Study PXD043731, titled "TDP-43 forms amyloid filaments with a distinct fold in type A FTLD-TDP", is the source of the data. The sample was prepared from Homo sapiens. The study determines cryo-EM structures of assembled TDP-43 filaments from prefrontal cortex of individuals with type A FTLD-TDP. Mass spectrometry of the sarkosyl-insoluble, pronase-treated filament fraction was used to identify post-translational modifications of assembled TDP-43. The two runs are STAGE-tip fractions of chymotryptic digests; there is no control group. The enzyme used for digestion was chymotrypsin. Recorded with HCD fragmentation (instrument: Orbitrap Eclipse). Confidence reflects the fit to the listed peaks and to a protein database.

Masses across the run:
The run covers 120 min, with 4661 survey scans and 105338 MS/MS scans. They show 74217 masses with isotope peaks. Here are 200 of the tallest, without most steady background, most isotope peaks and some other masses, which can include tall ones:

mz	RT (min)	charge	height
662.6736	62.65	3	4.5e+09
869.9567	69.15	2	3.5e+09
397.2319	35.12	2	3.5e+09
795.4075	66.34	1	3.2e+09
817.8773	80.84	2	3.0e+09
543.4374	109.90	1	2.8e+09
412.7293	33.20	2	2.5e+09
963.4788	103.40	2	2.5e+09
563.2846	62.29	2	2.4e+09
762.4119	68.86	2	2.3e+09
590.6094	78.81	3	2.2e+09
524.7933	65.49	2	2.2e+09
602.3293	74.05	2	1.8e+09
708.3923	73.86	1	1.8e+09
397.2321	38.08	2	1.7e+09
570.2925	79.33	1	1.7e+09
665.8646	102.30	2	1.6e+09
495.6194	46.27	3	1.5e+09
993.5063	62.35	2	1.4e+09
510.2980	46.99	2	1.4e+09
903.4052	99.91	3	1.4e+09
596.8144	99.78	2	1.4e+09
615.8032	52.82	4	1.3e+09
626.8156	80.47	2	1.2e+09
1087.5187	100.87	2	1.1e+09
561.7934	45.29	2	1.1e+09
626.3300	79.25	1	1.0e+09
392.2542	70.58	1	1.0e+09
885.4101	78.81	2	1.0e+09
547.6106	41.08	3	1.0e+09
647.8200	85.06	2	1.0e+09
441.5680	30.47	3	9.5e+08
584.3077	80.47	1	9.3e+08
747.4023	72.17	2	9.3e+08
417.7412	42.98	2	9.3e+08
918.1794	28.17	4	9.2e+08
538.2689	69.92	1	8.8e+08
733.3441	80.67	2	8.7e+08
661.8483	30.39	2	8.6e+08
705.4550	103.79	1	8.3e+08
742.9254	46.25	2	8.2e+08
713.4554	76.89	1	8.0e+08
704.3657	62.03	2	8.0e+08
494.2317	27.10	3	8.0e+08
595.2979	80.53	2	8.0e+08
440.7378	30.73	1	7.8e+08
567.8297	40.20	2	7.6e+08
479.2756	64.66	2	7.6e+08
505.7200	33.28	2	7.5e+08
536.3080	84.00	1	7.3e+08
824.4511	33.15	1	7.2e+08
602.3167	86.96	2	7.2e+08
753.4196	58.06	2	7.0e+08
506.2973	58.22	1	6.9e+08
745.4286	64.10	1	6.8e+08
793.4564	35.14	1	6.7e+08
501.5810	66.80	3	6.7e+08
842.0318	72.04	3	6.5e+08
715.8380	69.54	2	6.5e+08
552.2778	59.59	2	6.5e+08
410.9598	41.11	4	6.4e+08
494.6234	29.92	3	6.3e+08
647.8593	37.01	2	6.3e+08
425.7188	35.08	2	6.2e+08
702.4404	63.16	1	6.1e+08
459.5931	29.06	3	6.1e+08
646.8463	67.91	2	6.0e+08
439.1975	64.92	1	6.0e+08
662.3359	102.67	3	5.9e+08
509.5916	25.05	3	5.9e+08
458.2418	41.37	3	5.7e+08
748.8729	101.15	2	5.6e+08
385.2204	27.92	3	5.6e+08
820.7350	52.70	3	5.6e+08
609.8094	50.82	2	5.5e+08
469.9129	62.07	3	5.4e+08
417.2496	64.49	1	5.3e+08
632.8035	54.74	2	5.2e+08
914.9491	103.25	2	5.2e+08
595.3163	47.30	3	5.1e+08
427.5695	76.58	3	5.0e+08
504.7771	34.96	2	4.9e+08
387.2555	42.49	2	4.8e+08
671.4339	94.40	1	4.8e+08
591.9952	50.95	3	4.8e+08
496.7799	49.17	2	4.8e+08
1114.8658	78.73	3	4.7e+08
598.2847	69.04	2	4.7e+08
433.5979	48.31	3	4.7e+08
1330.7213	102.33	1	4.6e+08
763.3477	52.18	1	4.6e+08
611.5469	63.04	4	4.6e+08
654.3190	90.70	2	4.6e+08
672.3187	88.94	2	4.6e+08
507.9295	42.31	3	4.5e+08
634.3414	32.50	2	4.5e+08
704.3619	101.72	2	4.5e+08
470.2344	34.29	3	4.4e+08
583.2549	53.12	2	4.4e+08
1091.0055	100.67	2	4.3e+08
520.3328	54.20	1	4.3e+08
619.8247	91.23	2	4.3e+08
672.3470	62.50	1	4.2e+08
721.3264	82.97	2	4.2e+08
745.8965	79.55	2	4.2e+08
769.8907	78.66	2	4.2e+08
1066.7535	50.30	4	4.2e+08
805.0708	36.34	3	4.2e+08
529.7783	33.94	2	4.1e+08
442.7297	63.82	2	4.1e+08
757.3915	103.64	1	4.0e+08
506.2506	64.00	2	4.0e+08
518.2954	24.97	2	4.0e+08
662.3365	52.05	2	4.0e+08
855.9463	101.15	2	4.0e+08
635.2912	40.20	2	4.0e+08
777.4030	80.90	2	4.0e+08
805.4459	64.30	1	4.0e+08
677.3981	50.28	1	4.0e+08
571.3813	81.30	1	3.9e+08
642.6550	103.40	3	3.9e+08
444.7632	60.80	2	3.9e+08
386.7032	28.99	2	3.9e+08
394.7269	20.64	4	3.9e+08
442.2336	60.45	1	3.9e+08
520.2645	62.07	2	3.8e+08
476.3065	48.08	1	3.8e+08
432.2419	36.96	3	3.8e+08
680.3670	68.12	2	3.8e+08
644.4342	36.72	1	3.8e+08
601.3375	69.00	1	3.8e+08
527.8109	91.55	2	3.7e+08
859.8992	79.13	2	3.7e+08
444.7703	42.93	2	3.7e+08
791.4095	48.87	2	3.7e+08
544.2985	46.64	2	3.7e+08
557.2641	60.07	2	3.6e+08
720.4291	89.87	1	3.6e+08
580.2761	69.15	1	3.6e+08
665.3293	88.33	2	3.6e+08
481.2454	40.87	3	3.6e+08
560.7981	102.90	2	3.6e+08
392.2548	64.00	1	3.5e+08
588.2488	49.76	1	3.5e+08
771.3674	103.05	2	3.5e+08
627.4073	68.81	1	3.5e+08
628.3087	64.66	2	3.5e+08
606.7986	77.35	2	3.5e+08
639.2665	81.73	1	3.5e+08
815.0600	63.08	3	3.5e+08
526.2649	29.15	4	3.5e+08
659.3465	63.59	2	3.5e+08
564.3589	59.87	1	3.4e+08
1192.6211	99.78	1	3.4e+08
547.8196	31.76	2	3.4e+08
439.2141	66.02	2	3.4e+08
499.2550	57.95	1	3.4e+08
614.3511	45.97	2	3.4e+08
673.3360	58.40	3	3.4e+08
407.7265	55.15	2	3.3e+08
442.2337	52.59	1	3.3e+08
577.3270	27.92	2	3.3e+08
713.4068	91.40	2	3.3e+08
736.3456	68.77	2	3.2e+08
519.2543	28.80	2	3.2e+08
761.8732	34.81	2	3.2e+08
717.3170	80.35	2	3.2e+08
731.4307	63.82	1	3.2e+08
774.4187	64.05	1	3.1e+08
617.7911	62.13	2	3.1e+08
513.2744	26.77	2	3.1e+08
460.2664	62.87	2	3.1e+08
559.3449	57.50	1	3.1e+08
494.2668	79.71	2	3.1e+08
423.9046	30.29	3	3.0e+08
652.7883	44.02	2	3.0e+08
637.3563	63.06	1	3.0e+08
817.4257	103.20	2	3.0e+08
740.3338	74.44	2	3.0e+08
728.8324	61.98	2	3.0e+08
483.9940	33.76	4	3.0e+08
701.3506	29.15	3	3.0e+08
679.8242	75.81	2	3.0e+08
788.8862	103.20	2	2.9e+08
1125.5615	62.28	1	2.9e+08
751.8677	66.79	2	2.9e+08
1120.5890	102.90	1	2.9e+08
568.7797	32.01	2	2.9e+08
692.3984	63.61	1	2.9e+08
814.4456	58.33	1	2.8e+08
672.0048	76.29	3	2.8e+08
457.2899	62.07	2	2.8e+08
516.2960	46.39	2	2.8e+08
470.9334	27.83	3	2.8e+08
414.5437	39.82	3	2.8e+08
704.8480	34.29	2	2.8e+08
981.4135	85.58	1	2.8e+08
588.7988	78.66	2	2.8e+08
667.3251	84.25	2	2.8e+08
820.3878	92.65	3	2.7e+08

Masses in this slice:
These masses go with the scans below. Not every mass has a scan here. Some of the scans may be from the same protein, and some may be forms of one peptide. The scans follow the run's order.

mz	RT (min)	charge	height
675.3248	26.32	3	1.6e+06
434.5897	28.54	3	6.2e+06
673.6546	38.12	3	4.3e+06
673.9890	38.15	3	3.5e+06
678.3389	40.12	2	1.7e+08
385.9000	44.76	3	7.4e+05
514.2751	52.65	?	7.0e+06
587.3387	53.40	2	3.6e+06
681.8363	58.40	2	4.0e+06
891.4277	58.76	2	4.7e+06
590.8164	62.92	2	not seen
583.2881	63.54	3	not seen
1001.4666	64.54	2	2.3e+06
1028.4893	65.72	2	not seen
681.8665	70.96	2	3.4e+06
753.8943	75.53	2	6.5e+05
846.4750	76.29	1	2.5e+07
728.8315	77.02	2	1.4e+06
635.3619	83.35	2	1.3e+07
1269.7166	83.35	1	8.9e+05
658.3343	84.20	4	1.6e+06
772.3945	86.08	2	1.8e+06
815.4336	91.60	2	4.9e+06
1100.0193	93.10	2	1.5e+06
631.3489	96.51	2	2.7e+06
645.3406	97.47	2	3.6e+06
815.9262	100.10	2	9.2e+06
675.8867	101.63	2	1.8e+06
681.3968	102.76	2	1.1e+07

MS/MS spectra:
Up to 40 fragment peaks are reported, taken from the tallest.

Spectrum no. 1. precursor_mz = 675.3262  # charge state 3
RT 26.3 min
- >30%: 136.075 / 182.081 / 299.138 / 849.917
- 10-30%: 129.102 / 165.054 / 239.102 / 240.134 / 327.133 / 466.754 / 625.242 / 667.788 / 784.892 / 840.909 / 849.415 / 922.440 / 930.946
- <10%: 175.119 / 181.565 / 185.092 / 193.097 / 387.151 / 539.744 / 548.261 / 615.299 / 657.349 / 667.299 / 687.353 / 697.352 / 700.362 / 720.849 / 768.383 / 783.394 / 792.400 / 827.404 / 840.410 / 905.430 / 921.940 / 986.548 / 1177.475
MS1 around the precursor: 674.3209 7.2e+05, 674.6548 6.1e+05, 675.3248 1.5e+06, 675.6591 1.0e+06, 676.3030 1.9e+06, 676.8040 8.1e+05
Peak annotations: y1 +Y = 182.081, y2 +G = 239.102, y6 = 625.242, y13 2+ = 720.849, y14 2+ +K = 784.892, y15 2+ +E = 849.415, y16 2+ +Y = 930.946, b2 +YY = 327.133, b5 +EKI = 697.352, b11 2+ = 700.362, b13 2+ +PS = 792.400, b14 2+ +D = 849.917, b16 2+ +SG = 921.940, y15-H2O 2+ = 840.410, y16-NH3 2+ = 922.440, b13-H2O 2+ = 783.394, b14-H2O 2+ = 840.909, a2 = 299.138, int SP = 185.092, int SPSD = 387.151, Y immonium = 136.075
Candidate peptides:
1. YYEKIERTTKSPSDSGY [99%]
From: Microtubule-associated protein 1B (MAP1B, P46821)

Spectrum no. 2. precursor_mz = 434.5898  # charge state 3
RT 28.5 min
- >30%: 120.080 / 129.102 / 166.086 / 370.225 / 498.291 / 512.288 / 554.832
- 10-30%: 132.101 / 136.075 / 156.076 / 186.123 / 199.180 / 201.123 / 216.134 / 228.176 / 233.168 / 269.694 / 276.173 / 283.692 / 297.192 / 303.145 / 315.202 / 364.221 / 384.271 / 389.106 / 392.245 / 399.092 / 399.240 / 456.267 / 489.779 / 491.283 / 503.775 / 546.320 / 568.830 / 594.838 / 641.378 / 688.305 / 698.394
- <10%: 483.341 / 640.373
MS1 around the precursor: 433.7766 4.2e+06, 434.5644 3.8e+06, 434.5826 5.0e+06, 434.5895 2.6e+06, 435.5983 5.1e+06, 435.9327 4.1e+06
Peak annotations: y1 +L = 132.101, y5 = 491.283, b4 = 456.267, b6 +LE = 698.394, b3-NH3 2+ = 156.076, b5-H2O 2+ = 276.173
Candidate peptides:
1. GNRKLEISSGKL [90%]
From: Polyribonucleotide nucleotidyltransferase 1, mitochondrial (PNPT1, Q8TCS8)

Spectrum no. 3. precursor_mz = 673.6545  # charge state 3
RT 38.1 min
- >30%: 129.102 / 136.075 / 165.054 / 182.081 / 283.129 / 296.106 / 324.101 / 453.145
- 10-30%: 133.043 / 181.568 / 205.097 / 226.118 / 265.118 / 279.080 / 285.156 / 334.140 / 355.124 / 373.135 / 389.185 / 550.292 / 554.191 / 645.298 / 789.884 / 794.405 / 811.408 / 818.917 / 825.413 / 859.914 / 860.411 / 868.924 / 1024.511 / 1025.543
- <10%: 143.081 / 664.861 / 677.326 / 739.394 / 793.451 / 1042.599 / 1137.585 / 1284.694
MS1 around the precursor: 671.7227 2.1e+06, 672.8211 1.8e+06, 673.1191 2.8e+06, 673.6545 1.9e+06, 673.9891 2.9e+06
Peak annotations: y1 +Y = 182.081, y2 +T = 283.129, y9 = 1024.511, y10 +I = 1137.585, b2 +C(cam)Y = 324.101, b3 +E = 453.145, b4 +T = 554.191, b11 2+ = 677.326, b13 2+ +PQ = 789.884, b14 2+ +A = 825.413, b15 2+ +S = 868.924, y2-H2O = 265.118, b15-H2O 2+ = 859.914, b15-NH3 2+ = 860.411, a1 = 133.043, a2 = 296.106, int PQ = 226.118, Y immonium = 136.075
Candidate peptides:
1. C(cam)YETAEKITRTPQASTY [99%]
From: Microtubule-associated protein 1B (MAP1B, P46821)

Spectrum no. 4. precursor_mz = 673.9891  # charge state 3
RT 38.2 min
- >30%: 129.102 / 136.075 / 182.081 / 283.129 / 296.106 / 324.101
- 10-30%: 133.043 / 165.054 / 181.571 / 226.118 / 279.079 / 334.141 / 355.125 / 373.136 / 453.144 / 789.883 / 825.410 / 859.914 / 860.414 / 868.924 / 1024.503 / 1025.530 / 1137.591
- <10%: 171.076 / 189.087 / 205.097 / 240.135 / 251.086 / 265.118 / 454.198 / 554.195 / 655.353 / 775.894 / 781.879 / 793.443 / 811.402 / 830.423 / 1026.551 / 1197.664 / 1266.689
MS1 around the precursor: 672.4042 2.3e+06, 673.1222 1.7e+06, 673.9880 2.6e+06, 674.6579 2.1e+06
Peak annotations: y1 +Y = 182.081, y2 +T = 283.129, y9 = 1024.503, y10 +I = 1137.591, b2 +C(cam)Y = 324.101, b3 +E = 453.144, b4 +T = 554.195, b13 2+ = 789.883, b14 2+ +A = 825.410, b15 2+ +S = 868.924, y2-H2O = 265.118, b15-H2O 2+ = 859.914, b15-NH3 2+ = 860.414, a1 = 133.043, a2 = 296.106, int ST-H2O = 171.076, int ST = 189.087, int PQ = 226.118, Y immonium = 136.075
Candidate peptides:
1. C(cam)YETAEKITRTPQASTY selected as M+1 [99%]
From: Microtubule-associated protein 1B (MAP1B, P46821)

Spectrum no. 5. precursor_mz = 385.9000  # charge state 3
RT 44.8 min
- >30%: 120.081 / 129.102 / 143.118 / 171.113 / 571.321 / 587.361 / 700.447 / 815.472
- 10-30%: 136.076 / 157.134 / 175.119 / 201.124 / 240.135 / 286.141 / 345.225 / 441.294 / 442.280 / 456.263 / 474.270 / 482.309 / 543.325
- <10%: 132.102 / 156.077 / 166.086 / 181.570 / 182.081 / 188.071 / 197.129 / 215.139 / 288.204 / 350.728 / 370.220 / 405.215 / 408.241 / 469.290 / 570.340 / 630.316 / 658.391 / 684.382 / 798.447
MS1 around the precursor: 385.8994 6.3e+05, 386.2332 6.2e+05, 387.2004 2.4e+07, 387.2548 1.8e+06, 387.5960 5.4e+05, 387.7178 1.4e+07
Peak annotations: y1 +L = 132.102, y5 = 587.361, y6 +L = 700.447, y6 2+ = 350.728, y7 +D = 815.472, y7 2+ = 408.241, b2 +AV = 171.113, y5-NH3 = 570.340, y7-NH3 = 798.447, a2 = 143.118, int AVD = 286.141
Candidate peptides:
1. AVAVDLGNRKL [99%]
From: Polyribonucleotide nucleotidyltransferase 1, mitochondrial (PNPT1, Q8TCS8)

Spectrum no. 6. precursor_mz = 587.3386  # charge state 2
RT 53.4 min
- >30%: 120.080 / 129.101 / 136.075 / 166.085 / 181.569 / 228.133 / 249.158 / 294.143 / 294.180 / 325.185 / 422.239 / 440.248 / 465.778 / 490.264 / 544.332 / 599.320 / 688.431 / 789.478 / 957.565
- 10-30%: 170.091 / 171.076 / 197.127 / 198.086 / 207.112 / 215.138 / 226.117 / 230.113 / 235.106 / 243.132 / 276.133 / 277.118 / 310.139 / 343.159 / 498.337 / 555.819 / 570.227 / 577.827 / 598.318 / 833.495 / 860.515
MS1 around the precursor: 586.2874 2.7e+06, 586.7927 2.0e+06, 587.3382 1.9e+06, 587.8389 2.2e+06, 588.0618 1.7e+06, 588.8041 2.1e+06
Peak annotations: y6 = 688.431, y7 +T = 789.478, y8 +A = 860.515, y9 +P = 957.565, y2-H2O = 215.138, b2-H2O = 198.086, prec-H2O 2+ = 577.827
Candidate peptides:
1. QSPATTVVRTL selected as M+1 [90%]
From: Polyribonucleotide nucleotidyltransferase 1, mitochondrial (PNPT1, Q8TCS8)

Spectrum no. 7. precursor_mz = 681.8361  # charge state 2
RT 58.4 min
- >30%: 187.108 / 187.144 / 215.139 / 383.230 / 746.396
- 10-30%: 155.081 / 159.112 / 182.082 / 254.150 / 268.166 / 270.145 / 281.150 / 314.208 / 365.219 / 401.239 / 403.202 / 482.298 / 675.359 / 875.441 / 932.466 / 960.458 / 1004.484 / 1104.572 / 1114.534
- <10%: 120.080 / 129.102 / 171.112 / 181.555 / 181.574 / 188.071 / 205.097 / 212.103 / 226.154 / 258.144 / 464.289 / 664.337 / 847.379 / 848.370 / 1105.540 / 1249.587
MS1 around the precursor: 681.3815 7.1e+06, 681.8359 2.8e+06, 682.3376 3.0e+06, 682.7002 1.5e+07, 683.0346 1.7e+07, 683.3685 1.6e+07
Peak annotations: y1 +W = 205.097, y6 = 675.359, y7 +A = 746.396, y8 +E = 875.441, y9 +E = 1004.484, y10 +T = 1105.540, y12 +GS = 1249.587, b2 +LG = 171.112, b3 +S = 258.144
Candidate peptides:
1. LGSTEEAGGRSLW [99%]
From: Transmembrane protein 41A (TMEM41A, Q96HV5)

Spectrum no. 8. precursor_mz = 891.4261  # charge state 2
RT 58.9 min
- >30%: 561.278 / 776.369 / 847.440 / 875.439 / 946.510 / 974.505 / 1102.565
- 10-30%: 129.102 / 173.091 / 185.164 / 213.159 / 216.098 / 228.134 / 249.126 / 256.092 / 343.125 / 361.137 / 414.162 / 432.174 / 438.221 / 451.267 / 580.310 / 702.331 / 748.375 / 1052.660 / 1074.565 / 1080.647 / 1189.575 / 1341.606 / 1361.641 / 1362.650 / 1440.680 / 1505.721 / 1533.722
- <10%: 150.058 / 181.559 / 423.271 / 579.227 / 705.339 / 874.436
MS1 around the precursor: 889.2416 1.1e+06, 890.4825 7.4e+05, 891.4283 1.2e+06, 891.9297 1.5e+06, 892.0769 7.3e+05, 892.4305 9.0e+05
Peak annotations: y1 +M = 150.058, y2 +V = 249.126, b5 = 561.278, b8 +GSA = 776.369, b9 +V = 875.439, b9 2+ = 438.221, b10 +V = 974.505, b11 +Q = 1102.565, b14 +SGD = 1361.641, b16 +TA = 1533.722, a8 = 748.375, a9 = 847.440, a10 = 946.510, a11 = 1074.565, int TA = 173.091, int QS = 216.098, int VQ = 228.134, int SGDT = 361.137, b14 M+1 = 1362.650
Candidate peptides:
1. ARFADGSAVVQSGDTAVM [99%]
From: Polyribonucleotide nucleotidyltransferase 1, mitochondrial (PNPT1, Q8TCS8)

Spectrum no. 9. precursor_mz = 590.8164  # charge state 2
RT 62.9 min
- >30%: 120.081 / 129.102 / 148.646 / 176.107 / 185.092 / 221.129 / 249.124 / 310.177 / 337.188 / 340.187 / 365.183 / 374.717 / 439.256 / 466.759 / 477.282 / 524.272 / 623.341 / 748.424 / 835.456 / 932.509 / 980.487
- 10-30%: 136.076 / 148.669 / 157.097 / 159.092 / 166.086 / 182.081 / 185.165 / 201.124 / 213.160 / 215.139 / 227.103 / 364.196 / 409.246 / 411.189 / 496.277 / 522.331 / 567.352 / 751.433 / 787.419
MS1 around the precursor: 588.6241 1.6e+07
Peak annotations: y1 +Y = 182.081, y2 +K = 310.177, y3 +V = 409.246, y4 +I = 522.331, y6 +PE = 748.424, y6 2+ = 374.717, y7 +S = 835.456, y8 +P = 932.509, y8 2+ = 466.759, b2 +FT = 249.124, a2 = 221.129, int PS-CO = 157.097, int PS = 185.092, int IV-CO = 185.165, int IV = 213.160, int PE = 227.103, int PEI = 340.187, int PSPE = 411.189, int PEIV = 439.256, int PSPEI = 524.272, int PEIVK = 567.352, int PSPEIV = 623.341, F immonium = 120.081, Y immonium = 136.076
Candidate peptides:
1. FTPSPEIVKY [99%]
From: Polyribonucleotide nucleotidyltransferase 1, mitochondrial (PNPT1, Q8TCS8)

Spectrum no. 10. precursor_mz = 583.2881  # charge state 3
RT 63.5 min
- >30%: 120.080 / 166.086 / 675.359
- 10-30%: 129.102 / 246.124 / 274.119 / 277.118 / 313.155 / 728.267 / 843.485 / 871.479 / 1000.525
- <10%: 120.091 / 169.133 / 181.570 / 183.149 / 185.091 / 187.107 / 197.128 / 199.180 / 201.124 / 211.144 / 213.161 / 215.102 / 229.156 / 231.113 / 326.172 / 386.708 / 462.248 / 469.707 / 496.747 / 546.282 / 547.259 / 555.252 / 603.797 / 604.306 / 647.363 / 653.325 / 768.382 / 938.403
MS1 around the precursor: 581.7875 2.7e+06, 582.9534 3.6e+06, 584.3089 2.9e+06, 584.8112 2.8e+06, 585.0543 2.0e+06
Peak annotations: y1 +F = 166.086, y2 +F = 313.155, b2 +IP = 211.144, b4 +NH = 462.248, b9 2+ = 496.747, b10 2+ +V = 546.282, b11 2+ +D = 603.797, b12 2+ +V = 653.325, a2 = 183.149, int VD-CO = 187.107, int VD = 215.102, int EF = 277.118, F immonium = 120.080
Candidate peptides:
1. IPNHSNSKNVDVEFF selected as M+1 [99%]
From: Microtubule-associated protein 1B (MAP1B, P46821)

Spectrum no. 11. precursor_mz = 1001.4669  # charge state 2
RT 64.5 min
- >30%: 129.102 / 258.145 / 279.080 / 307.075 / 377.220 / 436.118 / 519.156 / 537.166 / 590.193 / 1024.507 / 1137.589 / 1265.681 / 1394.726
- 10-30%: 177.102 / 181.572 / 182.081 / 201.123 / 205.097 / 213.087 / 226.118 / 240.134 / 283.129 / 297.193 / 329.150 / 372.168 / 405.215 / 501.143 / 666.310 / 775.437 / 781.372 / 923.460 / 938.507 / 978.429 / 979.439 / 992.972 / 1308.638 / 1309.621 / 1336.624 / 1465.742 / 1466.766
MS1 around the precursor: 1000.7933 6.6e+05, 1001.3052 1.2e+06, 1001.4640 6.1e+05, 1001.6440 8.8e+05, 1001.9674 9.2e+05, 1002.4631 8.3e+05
Relative to scan 3, the neutral mass is about 17.02 Da lighter. Shared peaks include that scan's y1, y2, y9 and y10. Moved by the same mass, divided by the ion's charge: that scan's b2 to 307.075, b3 to 436.118, b4 to 537.166, b13 2+ to 781.372.
Peak annotations: y1 +Y = 182.081, y2 +T = 283.129, y6 = 666.310, y8 +RT = 923.460, y9 +T = 1024.507, y10 +I = 1137.589, y11 +K = 1265.681, y12 +E = 1394.726, b2 +C(pyrocam)Y = 307.075, b3 +E = 436.118, b4 +T = 537.166, b8 = 978.429, b11 +TRT = 1336.624, b13 2+ +PQ = 781.372, b4-H2O = 519.156, b5-H2O = 590.193, a2 = 279.080, int PQ = 226.118, int EK-H2O = 240.134, int EK = 258.145, b8 M+1 = 979.439
Candidate peptides:
1. C(pyrocam)YETAEKITRTPQASTY [75%]
2. none of these [25%]
From: Microtubule-associated protein 1B (MAP1B, P46821), if the peptide is right

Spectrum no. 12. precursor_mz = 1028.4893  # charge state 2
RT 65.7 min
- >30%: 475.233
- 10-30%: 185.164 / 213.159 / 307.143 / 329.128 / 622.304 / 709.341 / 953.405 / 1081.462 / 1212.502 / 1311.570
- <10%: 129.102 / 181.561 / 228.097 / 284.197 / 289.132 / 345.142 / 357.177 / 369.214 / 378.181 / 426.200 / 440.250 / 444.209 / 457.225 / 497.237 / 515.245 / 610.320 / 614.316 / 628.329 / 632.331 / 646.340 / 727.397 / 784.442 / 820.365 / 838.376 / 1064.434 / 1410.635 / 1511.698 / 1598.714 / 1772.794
Peak annotations: y2 +C(cam)K = 307.143, y3 +A = 378.181, y4 +P = 475.233, y5 +F = 622.304, y7 +ES = 838.376, y8 +D = 953.405, y9 +Q = 1081.462, y10 +M = 1212.502, y11 +V = 1311.570, y12 +V = 1410.635, y13 +T = 1511.698, y14 +S = 1598.714, y16 +SS = 1772.794, b2 +VL = 213.159, b3 +A = 284.197, b7 = 646.340, y1-H2O = 129.102, y2-H2O = 289.132, y4-H2O = 457.225, y7-H2O = 820.365, y9-NH3 = 1064.434, b5-H2O = 440.250, b7-H2O = 628.329, b8-H2O = 727.397, a2 = 185.164, int PAC(cam) = 329.128
Candidate peptides:
1. VLASSSTVVMQDESFPAC(cam)K [99%]
From: Microtubule-associated protein 1B (MAP1B, P46821) (or a close relative)

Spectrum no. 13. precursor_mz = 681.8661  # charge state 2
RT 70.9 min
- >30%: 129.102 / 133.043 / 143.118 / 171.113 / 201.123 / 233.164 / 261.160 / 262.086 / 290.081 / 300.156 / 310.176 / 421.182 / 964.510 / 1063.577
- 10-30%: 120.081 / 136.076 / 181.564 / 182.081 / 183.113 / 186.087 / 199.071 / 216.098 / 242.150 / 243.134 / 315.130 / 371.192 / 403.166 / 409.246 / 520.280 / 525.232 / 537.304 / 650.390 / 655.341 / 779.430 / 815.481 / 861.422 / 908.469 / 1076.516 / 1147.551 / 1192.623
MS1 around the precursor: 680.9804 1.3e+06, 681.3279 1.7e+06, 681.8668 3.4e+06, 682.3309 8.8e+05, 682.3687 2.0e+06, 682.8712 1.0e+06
Peak annotations: y1 +Y = 182.081, y2 +K = 310.176, y3 +V = 409.246, y4 +Q = 537.304, y5 +I = 650.390, y6 +E = 779.430, y8 +GQ = 964.510, y9 +V = 1063.577, y10 +E = 1192.623, b2 +GL = 171.113, b3 +E = 300.156, y4-NH3 = 520.280, a2 = 143.118, int GQ = 186.087, int IQ = 242.150, int LE = 243.134, int GQE = 315.130, int QEI = 371.192, Y immonium = 136.076
Candidate peptides:
1. GLEVGQEIQVKY [99%]
From: Polyribonucleotide nucleotidyltransferase 1, mitochondrial (PNPT1, Q8TCS8)

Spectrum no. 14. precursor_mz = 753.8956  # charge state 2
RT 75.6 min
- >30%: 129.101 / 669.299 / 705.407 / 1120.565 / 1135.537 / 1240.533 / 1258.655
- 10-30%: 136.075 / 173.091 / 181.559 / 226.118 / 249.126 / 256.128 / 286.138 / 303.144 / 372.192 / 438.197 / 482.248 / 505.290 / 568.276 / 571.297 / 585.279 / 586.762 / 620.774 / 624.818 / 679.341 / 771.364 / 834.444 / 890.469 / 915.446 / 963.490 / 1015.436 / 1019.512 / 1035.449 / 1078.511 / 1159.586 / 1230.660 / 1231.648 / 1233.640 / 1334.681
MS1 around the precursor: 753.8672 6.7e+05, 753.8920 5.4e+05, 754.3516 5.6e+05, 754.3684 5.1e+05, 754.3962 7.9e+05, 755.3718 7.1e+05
Peak annotations: y2 +MV = 249.126, y8 = 890.469, y9 +E = 1019.512, y10 +T = 1120.565, y11 +I = 1233.640, y12 +T = 1334.681, b2 +TA = 173.091, b11 = 1159.586, b12 +V = 1258.655, b3-H2O = 256.128, b11-H2O 2+ = 571.297, a12 = 1230.660
Candidate peptides:
1. TATITEIRDTGVMV [99%]
From: Polyribonucleotide nucleotidyltransferase 1, mitochondrial (PNPT1, Q8TCS8)

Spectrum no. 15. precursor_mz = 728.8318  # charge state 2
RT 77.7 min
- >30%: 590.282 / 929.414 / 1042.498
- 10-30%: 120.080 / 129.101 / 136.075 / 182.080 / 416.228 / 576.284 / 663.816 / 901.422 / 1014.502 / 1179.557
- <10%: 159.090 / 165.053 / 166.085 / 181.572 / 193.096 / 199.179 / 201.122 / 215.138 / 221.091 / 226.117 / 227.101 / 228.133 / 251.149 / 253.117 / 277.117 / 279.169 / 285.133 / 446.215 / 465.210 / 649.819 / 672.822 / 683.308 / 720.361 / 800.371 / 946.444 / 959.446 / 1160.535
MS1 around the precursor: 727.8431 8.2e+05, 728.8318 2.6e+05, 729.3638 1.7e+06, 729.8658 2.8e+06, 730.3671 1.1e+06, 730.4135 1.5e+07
Peak annotations: y1 +F = 166.085, b2 +SL = 201.122, b8 = 946.444, b10 +VD = 1160.535, b7-NH3 = 800.371, b8-NH3 = 929.414, b8-NH3 2+ = 465.210, F immonium = 120.080
Candidate peptides:
1. SLRNVSC(cam)EVDMF [60%]
2. none of these [40%]
From: Polyribonucleotide nucleotidyltransferase 1, mitochondrial (PNPT1, Q8TCS8), if the peptide is right

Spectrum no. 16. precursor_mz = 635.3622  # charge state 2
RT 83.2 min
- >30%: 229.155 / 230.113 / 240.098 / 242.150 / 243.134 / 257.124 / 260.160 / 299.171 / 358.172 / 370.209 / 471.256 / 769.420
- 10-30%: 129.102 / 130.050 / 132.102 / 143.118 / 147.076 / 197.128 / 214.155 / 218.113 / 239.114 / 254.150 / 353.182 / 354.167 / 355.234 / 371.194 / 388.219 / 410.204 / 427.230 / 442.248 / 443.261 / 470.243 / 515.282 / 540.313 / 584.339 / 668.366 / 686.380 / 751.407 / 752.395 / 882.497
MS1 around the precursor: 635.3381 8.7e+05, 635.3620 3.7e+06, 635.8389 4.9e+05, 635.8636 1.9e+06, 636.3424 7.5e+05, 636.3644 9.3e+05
Peak annotations: y1 +L = 132.102, y2 +Q = 260.160, y3 +Q = 388.219, y6 +QGI = 686.380, b2 +TQ = 230.113, b3 +Q = 358.172, b4 +I = 471.256, b5 +I = 584.339, b7 +QG = 769.420, b8 +I = 882.497, y2-H2O = 242.150, y2-NH3 = 243.134, y3-H2O = 370.209, y3-NH3 = 371.194, b7-H2O = 751.407, b7-NH3 = 752.395, a4 = 443.261, int QQ = 257.124, int IQG = 299.171, int QII = 355.234, int QGIQ = 427.230
Candidate peptides:
1. TQQIIQGIQQL [99%]
From: Polyribonucleotide nucleotidyltransferase 1, mitochondrial (PNPT1, Q8TCS8)

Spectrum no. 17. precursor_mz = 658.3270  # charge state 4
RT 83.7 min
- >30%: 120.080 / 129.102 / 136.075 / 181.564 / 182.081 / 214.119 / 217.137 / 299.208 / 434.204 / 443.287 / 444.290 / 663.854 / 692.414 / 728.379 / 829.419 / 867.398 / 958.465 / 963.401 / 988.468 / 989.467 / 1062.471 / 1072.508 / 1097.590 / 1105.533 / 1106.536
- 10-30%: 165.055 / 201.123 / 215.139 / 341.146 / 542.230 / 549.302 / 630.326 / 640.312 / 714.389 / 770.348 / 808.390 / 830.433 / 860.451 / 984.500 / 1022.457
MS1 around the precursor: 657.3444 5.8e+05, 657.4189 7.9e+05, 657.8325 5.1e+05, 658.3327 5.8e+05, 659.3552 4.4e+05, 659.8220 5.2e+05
Peak annotations: y1 +Y = 182.081, y8 = 963.401, y9 +V = 1062.471, b2 2+ +KK = 129.102, b9 = 984.500, b10 +I = 1097.590, b10 2+ = 549.302, b12 2+ +TQ = 663.854, b13 2+ +E = 728.379, Y immonium = 136.075
Candidate peptides:
1. KKQLGDNEAITQEIVGC(cam)AHLENY [90%]
From: Vacuolar protein sorting-associated protein VTA1 homolog (VTA1, Q9NP79)

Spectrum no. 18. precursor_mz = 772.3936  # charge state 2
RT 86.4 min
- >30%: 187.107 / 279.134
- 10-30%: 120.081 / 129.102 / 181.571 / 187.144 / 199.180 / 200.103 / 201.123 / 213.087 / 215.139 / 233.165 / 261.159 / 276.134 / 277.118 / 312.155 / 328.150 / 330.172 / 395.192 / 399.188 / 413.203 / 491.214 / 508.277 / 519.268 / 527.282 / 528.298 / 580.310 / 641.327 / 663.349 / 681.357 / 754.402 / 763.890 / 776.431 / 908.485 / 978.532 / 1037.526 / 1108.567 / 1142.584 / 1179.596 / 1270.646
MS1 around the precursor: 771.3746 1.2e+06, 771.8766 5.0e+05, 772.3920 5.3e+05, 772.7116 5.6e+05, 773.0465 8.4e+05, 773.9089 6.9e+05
Peak annotations: b2 +SL = 201.123, b5 +HEL = 580.310, b6 +T = 681.357, b8 +IN = 908.485, b9 +E = 1037.526, b9 2+ = 519.268, b10 +A = 1108.567, b11 +A = 1179.596, y2-H2O = 276.134, y2-NH3 = 277.118, b6-H2O = 663.349, b7-H2O = 776.431, F immonium = 120.081
Candidate peptides:
1. SLHELTINEAAAQF [99%]
From: NGFI-A-binding protein 2 (NAB2, Q15742)

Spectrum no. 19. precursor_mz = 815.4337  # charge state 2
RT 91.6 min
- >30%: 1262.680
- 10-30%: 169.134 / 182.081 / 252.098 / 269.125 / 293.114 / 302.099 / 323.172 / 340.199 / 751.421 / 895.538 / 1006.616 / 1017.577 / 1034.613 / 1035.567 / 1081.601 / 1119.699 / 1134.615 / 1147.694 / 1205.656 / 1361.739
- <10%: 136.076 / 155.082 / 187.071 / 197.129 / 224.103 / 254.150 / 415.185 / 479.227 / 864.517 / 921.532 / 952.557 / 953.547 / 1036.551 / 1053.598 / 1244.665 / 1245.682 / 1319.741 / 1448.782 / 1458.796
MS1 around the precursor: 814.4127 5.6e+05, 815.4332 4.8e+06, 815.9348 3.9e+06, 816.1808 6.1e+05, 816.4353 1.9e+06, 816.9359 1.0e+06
Peak annotations: y1 +Y = 182.081, y10 = 1134.615, y11 +A = 1205.656, y12 +G = 1262.680, y13 +V = 1361.739, y14 +P = 1458.796, b3 +NGP = 269.125, b8 = 751.421, b9 +I = 864.517, b10 +G = 921.532, b11 +I = 1034.613, b12 +I = 1147.694, b14 +DG = 1319.741, b15 +E = 1448.782, y2-H2O = 293.114, y12-H2O = 1244.665, b3-NH3 = 252.098, b6-NH3 = 479.227, b11-NH3 = 1017.577, b13-NH3 = 1245.682, a11 = 1006.616, a12 = 1119.699, int GP = 155.082, int PV-CO = 169.134, int GE = 187.071, int PV = 197.129, int GPV = 254.150, int DGE = 302.099, int IDGE = 415.185, Y immonium = 136.076
Candidate peptides:
1. NGPVGAVRIGIIDGEY [99%]
From: Polyribonucleotide nucleotidyltransferase 1, mitochondrial (PNPT1, Q8TCS8)

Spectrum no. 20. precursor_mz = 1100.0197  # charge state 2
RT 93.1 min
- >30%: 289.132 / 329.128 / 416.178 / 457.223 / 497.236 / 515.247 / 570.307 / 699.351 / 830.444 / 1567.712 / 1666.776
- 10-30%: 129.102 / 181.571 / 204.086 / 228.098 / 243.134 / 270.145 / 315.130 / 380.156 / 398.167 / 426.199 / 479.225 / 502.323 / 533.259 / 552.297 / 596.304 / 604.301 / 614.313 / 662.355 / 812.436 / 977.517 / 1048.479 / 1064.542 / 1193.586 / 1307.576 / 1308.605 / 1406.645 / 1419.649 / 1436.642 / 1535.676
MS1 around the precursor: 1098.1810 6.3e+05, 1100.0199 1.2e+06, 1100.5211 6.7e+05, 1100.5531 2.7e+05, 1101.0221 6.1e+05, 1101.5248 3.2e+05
Peak annotations: y4 = 502.323, y5 +C(cam) = 662.355, y7 +PA = 830.444, y8 +F = 977.517, y9 +S = 1064.542, y10 +E = 1193.586, y11 +D = 1308.605, y13 +MQ = 1567.712, y14 +V = 1666.776, b6 = 533.259, y2-H2O = 243.134, y7-H2O = 812.436, y12-NH3 = 1419.649, b3-H2O = 228.098, b4-H2O = 315.130, b5-H2O = 416.178, b6-H2O = 515.247, b7-H2O = 614.313, int C(cam)K = 289.132, int PAC(cam) = 329.128, int PAC(cam)K = 457.223, int PAC(cam)KI = 570.307, int PAC(cam)KIE = 699.351
Candidate peptides:
1. ASSSTVVMQDESFPAC(cam)KIEL [90%]
From: Microtubule-associated protein 1B (MAP1B, P46821)

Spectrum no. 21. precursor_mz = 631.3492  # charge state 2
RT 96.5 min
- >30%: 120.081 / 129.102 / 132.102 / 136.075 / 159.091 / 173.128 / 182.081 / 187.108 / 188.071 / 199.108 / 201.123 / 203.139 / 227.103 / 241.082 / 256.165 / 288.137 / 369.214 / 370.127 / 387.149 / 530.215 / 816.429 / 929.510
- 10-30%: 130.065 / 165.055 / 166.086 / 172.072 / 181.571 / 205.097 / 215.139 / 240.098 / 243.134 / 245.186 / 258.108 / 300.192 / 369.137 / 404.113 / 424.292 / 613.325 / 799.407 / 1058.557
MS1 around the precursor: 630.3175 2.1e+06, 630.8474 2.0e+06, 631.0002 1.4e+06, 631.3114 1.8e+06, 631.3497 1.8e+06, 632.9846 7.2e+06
Peak annotations: y1 +L = 132.102, y2 +A = 203.139, b2 +LS = 201.123, b7 = 816.429, b8 +L = 929.510, b9 +E = 1058.557, b4-H2O = 424.292, b7-NH3 = 799.407, a2 = 173.128
Candidate peptides:
1. LSKLMDQLEAL selected as M+1 [95%]
From: Vacuolar protein sorting-associated protein VTA1 homolog (VTA1, Q9NP79)

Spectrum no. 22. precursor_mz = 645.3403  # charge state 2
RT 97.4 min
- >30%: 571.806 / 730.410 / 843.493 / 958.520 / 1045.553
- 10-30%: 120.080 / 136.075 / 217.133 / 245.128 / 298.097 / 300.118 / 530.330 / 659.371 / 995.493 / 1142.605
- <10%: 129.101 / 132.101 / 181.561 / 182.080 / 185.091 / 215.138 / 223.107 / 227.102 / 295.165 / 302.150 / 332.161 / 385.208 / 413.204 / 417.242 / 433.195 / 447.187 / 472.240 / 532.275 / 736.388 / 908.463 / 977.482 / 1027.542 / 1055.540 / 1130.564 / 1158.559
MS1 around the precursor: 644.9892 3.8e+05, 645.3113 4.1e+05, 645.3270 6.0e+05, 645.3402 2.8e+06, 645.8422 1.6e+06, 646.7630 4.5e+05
Peak annotations: y1 +L = 132.101, y3 +RE = 417.242, y4 +L = 530.330, y5 +E = 659.371, y6 +A = 730.410, y7 +L = 843.493, y8 +D = 958.520, y9 +S = 1045.553, y10 +P = 1142.605, y10 2+ = 571.806, b2 +FP = 245.128, b3 +S = 332.161, b4 +D = 447.187, y9-H2O = 1027.542, a2 = 217.133, int PS = 185.091, int PSD = 300.118, int PSDL = 413.204, F immonium = 120.080
Candidate peptides:
1. FPSDLAELREL [99%]
From: Transmembrane protein 41A (TMEM41A, Q96HV5)

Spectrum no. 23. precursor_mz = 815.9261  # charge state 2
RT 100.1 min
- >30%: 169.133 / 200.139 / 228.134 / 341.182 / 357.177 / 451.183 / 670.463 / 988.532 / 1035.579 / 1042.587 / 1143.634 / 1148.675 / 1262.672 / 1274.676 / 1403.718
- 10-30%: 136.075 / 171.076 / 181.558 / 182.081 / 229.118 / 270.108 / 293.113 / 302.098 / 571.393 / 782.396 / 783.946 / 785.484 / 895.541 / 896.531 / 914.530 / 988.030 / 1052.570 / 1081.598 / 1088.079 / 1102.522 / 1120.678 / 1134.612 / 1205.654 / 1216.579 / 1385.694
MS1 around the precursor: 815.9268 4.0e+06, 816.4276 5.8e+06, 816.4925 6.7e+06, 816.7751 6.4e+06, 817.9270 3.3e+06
Against scan 19, the neutral mass is about 0.98 Da heavier. The peaks in common include that scan's y1, y10, y11 and y12. Moved by the same mass: scan 19's b3 to 270.108, b12 to 1148.675.
Peak annotations: y1 +Y = 182.081, y10 = 1134.612, y11 +A = 1205.654, y12 +G = 1262.672, b3 +N(deam)GP = 270.108, b12 = 1148.675, y2-H2O = 293.113, a12 = 1120.678, int DGE = 302.098, Y immonium = 136.075
Candidate peptides:
1. N(deam)GPVGAVRIGIIDGEY [85%]
2. none of these [15%]
From: Polyribonucleotide nucleotidyltransferase 1, mitochondrial (PNPT1, Q8TCS8)
Probable second peptide in the scan: NIEMTQEDVRLIGL (2+, m/z 815.93): b2 = 228.134, b3 = 357.177, y5 = 571.393, y6 = 670.463, y7 = 785.484, y8 = 914.530, y9 = 1042.587, y10 = 1143.634, y11 = 1274.676, y12 = 1403.718

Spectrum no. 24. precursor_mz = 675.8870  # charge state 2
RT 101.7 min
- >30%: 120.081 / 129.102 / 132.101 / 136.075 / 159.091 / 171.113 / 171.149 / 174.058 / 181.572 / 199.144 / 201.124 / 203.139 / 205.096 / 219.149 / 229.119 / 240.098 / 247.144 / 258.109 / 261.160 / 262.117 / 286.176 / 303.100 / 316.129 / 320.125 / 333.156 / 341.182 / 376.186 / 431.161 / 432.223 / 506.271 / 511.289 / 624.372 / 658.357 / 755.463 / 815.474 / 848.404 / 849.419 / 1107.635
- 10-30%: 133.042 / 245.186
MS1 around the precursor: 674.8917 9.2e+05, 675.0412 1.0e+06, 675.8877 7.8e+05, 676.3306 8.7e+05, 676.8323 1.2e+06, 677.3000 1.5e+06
Peak annotations: y1 +L = 132.101, y2 +L = 245.186, y7 = 755.463, b2 +VV = 199.144, b3 +S = 286.176, a2 = 171.149, int PDK = 341.182, int PDKVA = 511.289, int PDKVAL = 624.372, F immonium = 120.081, Y immonium = 136.075
Candidate peptides:
1. VVSYFPDKVALL [90%]
From: Transmembrane protein 41A (TMEM41A, Q96HV5)

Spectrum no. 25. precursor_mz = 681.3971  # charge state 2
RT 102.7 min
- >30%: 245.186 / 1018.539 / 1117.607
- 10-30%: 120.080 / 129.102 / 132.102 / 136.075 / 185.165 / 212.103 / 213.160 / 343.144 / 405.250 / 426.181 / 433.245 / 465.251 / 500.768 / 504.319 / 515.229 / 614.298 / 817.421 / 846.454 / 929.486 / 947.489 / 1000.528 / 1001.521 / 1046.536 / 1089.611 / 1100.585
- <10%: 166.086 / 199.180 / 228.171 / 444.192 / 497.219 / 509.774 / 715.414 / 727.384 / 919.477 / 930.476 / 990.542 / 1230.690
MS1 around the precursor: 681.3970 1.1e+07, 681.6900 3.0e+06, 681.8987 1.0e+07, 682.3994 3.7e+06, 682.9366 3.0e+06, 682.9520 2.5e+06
Peak annotations: y1 +L = 132.102, y2 +L = 245.186, b2 +VK = 228.171, b4 +LY = 504.319, b6 +PN = 715.414, b7 +M = 846.454, b9 +TA = 1018.539, b9 2+ = 509.774, b10 +V = 1117.607, b11 +L = 1230.690, b8-H2O = 929.486, b8-NH3 = 930.476, b8-H2O 2+ = 465.251, b9-H2O = 1000.528, b9-NH3 = 1001.521, b9-H2O 2+ = 500.768, b10-NH3 = 1100.585, a9 = 990.542, a10 = 1089.611, int VL-CO = 185.165, int PN = 212.103, int VL = 213.160, int PNM = 343.144, int KLY = 405.250, int PNMT = 444.192, int PNMTA = 515.229, int PNMTAV = 614.298, Y immonium = 136.075
Candidate peptides:
1. VKLYPNMTAVLL [98%]
From: Polyribonucleotide nucleotidyltransferase 1, mitochondrial (PNPT1, Q8TCS8)

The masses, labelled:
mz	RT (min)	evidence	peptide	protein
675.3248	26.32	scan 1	YYEKIERTTKSPSDSGY	MAP1B
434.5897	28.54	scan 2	GNRKLEISSGKL	PNPT1
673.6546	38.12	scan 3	C(cam)YETAEKITRTPQASTY	MAP1B
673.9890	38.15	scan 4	C(cam)YETAEKITRTPQASTY selected as M+1	MAP1B
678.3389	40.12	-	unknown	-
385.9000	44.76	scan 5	AVAVDLGNRKL	PNPT1
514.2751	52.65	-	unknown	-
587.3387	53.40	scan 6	QSPATTVVRTL selected as M+1	PNPT1
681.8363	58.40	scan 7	LGSTEEAGGRSLW	TMEM41A
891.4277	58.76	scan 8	ARFADGSAVVQSGDTAVM	PNPT1
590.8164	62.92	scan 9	FTPSPEIVKY	PNPT1
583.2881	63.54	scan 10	IPNHSNSKNVDVEFF selected as M+1	MAP1B
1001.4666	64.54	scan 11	C(pyrocam)YETAEKITRTPQASTY (uncertain)	MAP1B, if the peptide is right
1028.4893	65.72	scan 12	VLASSSTVVMQDESFPAC(cam)K	MAP1B (or a close relative)
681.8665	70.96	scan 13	GLEVGQEIQVKY	PNPT1
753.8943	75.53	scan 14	TATITEIRDTGVMV	PNPT1
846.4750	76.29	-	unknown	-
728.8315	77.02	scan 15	SLRNVSC(cam)EVDMF (uncertain)	PNPT1, if the peptide is right
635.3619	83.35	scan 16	TQQIIQGIQQL	PNPT1
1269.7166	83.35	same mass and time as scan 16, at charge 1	TQQIIQGIQQL	PNPT1
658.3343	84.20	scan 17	KKQLGDNEAITQEIVGC(cam)AHLENY	VTA1
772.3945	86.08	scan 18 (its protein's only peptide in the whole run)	SLHELTINEAAAQF	NAB2 (rests on one peptide)
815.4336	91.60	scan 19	NGPVGAVRIGIIDGEY	PNPT1
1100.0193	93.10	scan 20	ASSSTVVMQDESFPAC(cam)KIEL	MAP1B
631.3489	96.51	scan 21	LSKLMDQLEAL selected as M+1	VTA1
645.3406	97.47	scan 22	FPSDLAELREL	TMEM41A
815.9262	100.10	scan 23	N(deam)GPVGAVRIGIIDGEY	PNPT1
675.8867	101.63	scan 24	VVSYFPDKVALL	TMEM41A
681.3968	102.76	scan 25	VKLYPNMTAVLL	PNPT1

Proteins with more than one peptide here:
- Scans 1, 3, 4, 10, 12 and 20: 5 peptides of Microtubule-associated protein 1B (MAP1B, P46821). These scans cover residues 1905-1921, 2041-2057, 2363-2377 and 2447-2468 of its 2468 residues. 1 of the peptides could also come from a close relative. Scan 11 may belong here too.
- Scans 2, 5, 6, 8, 9, 13, 14, 16, 19, 23 and 25: 10 peptides of Polyribonucleotide nucleotidyltransferase 1, mitochondrial (PNPT1, Q8TCS8). These scans cover residues 46-81, 185-200, 252-262, 277-286, 683-707, 724-735 and 753-763 of its 783 residues. Scan 15 may belong here too.
- Scans 7, 22 and 24: 3 peptides of Transmembrane protein 41A (TMEM41A, Q96HV5). These scans cover residues 31-54 and 131-142 of its 264 residues.
- Scans 17 and 21: 2 peptides of Vacuolar protein sorting-associated protein VTA1 homolog (VTA1, Q9NP79). These scans cover residues 60-93 of its 307 residues.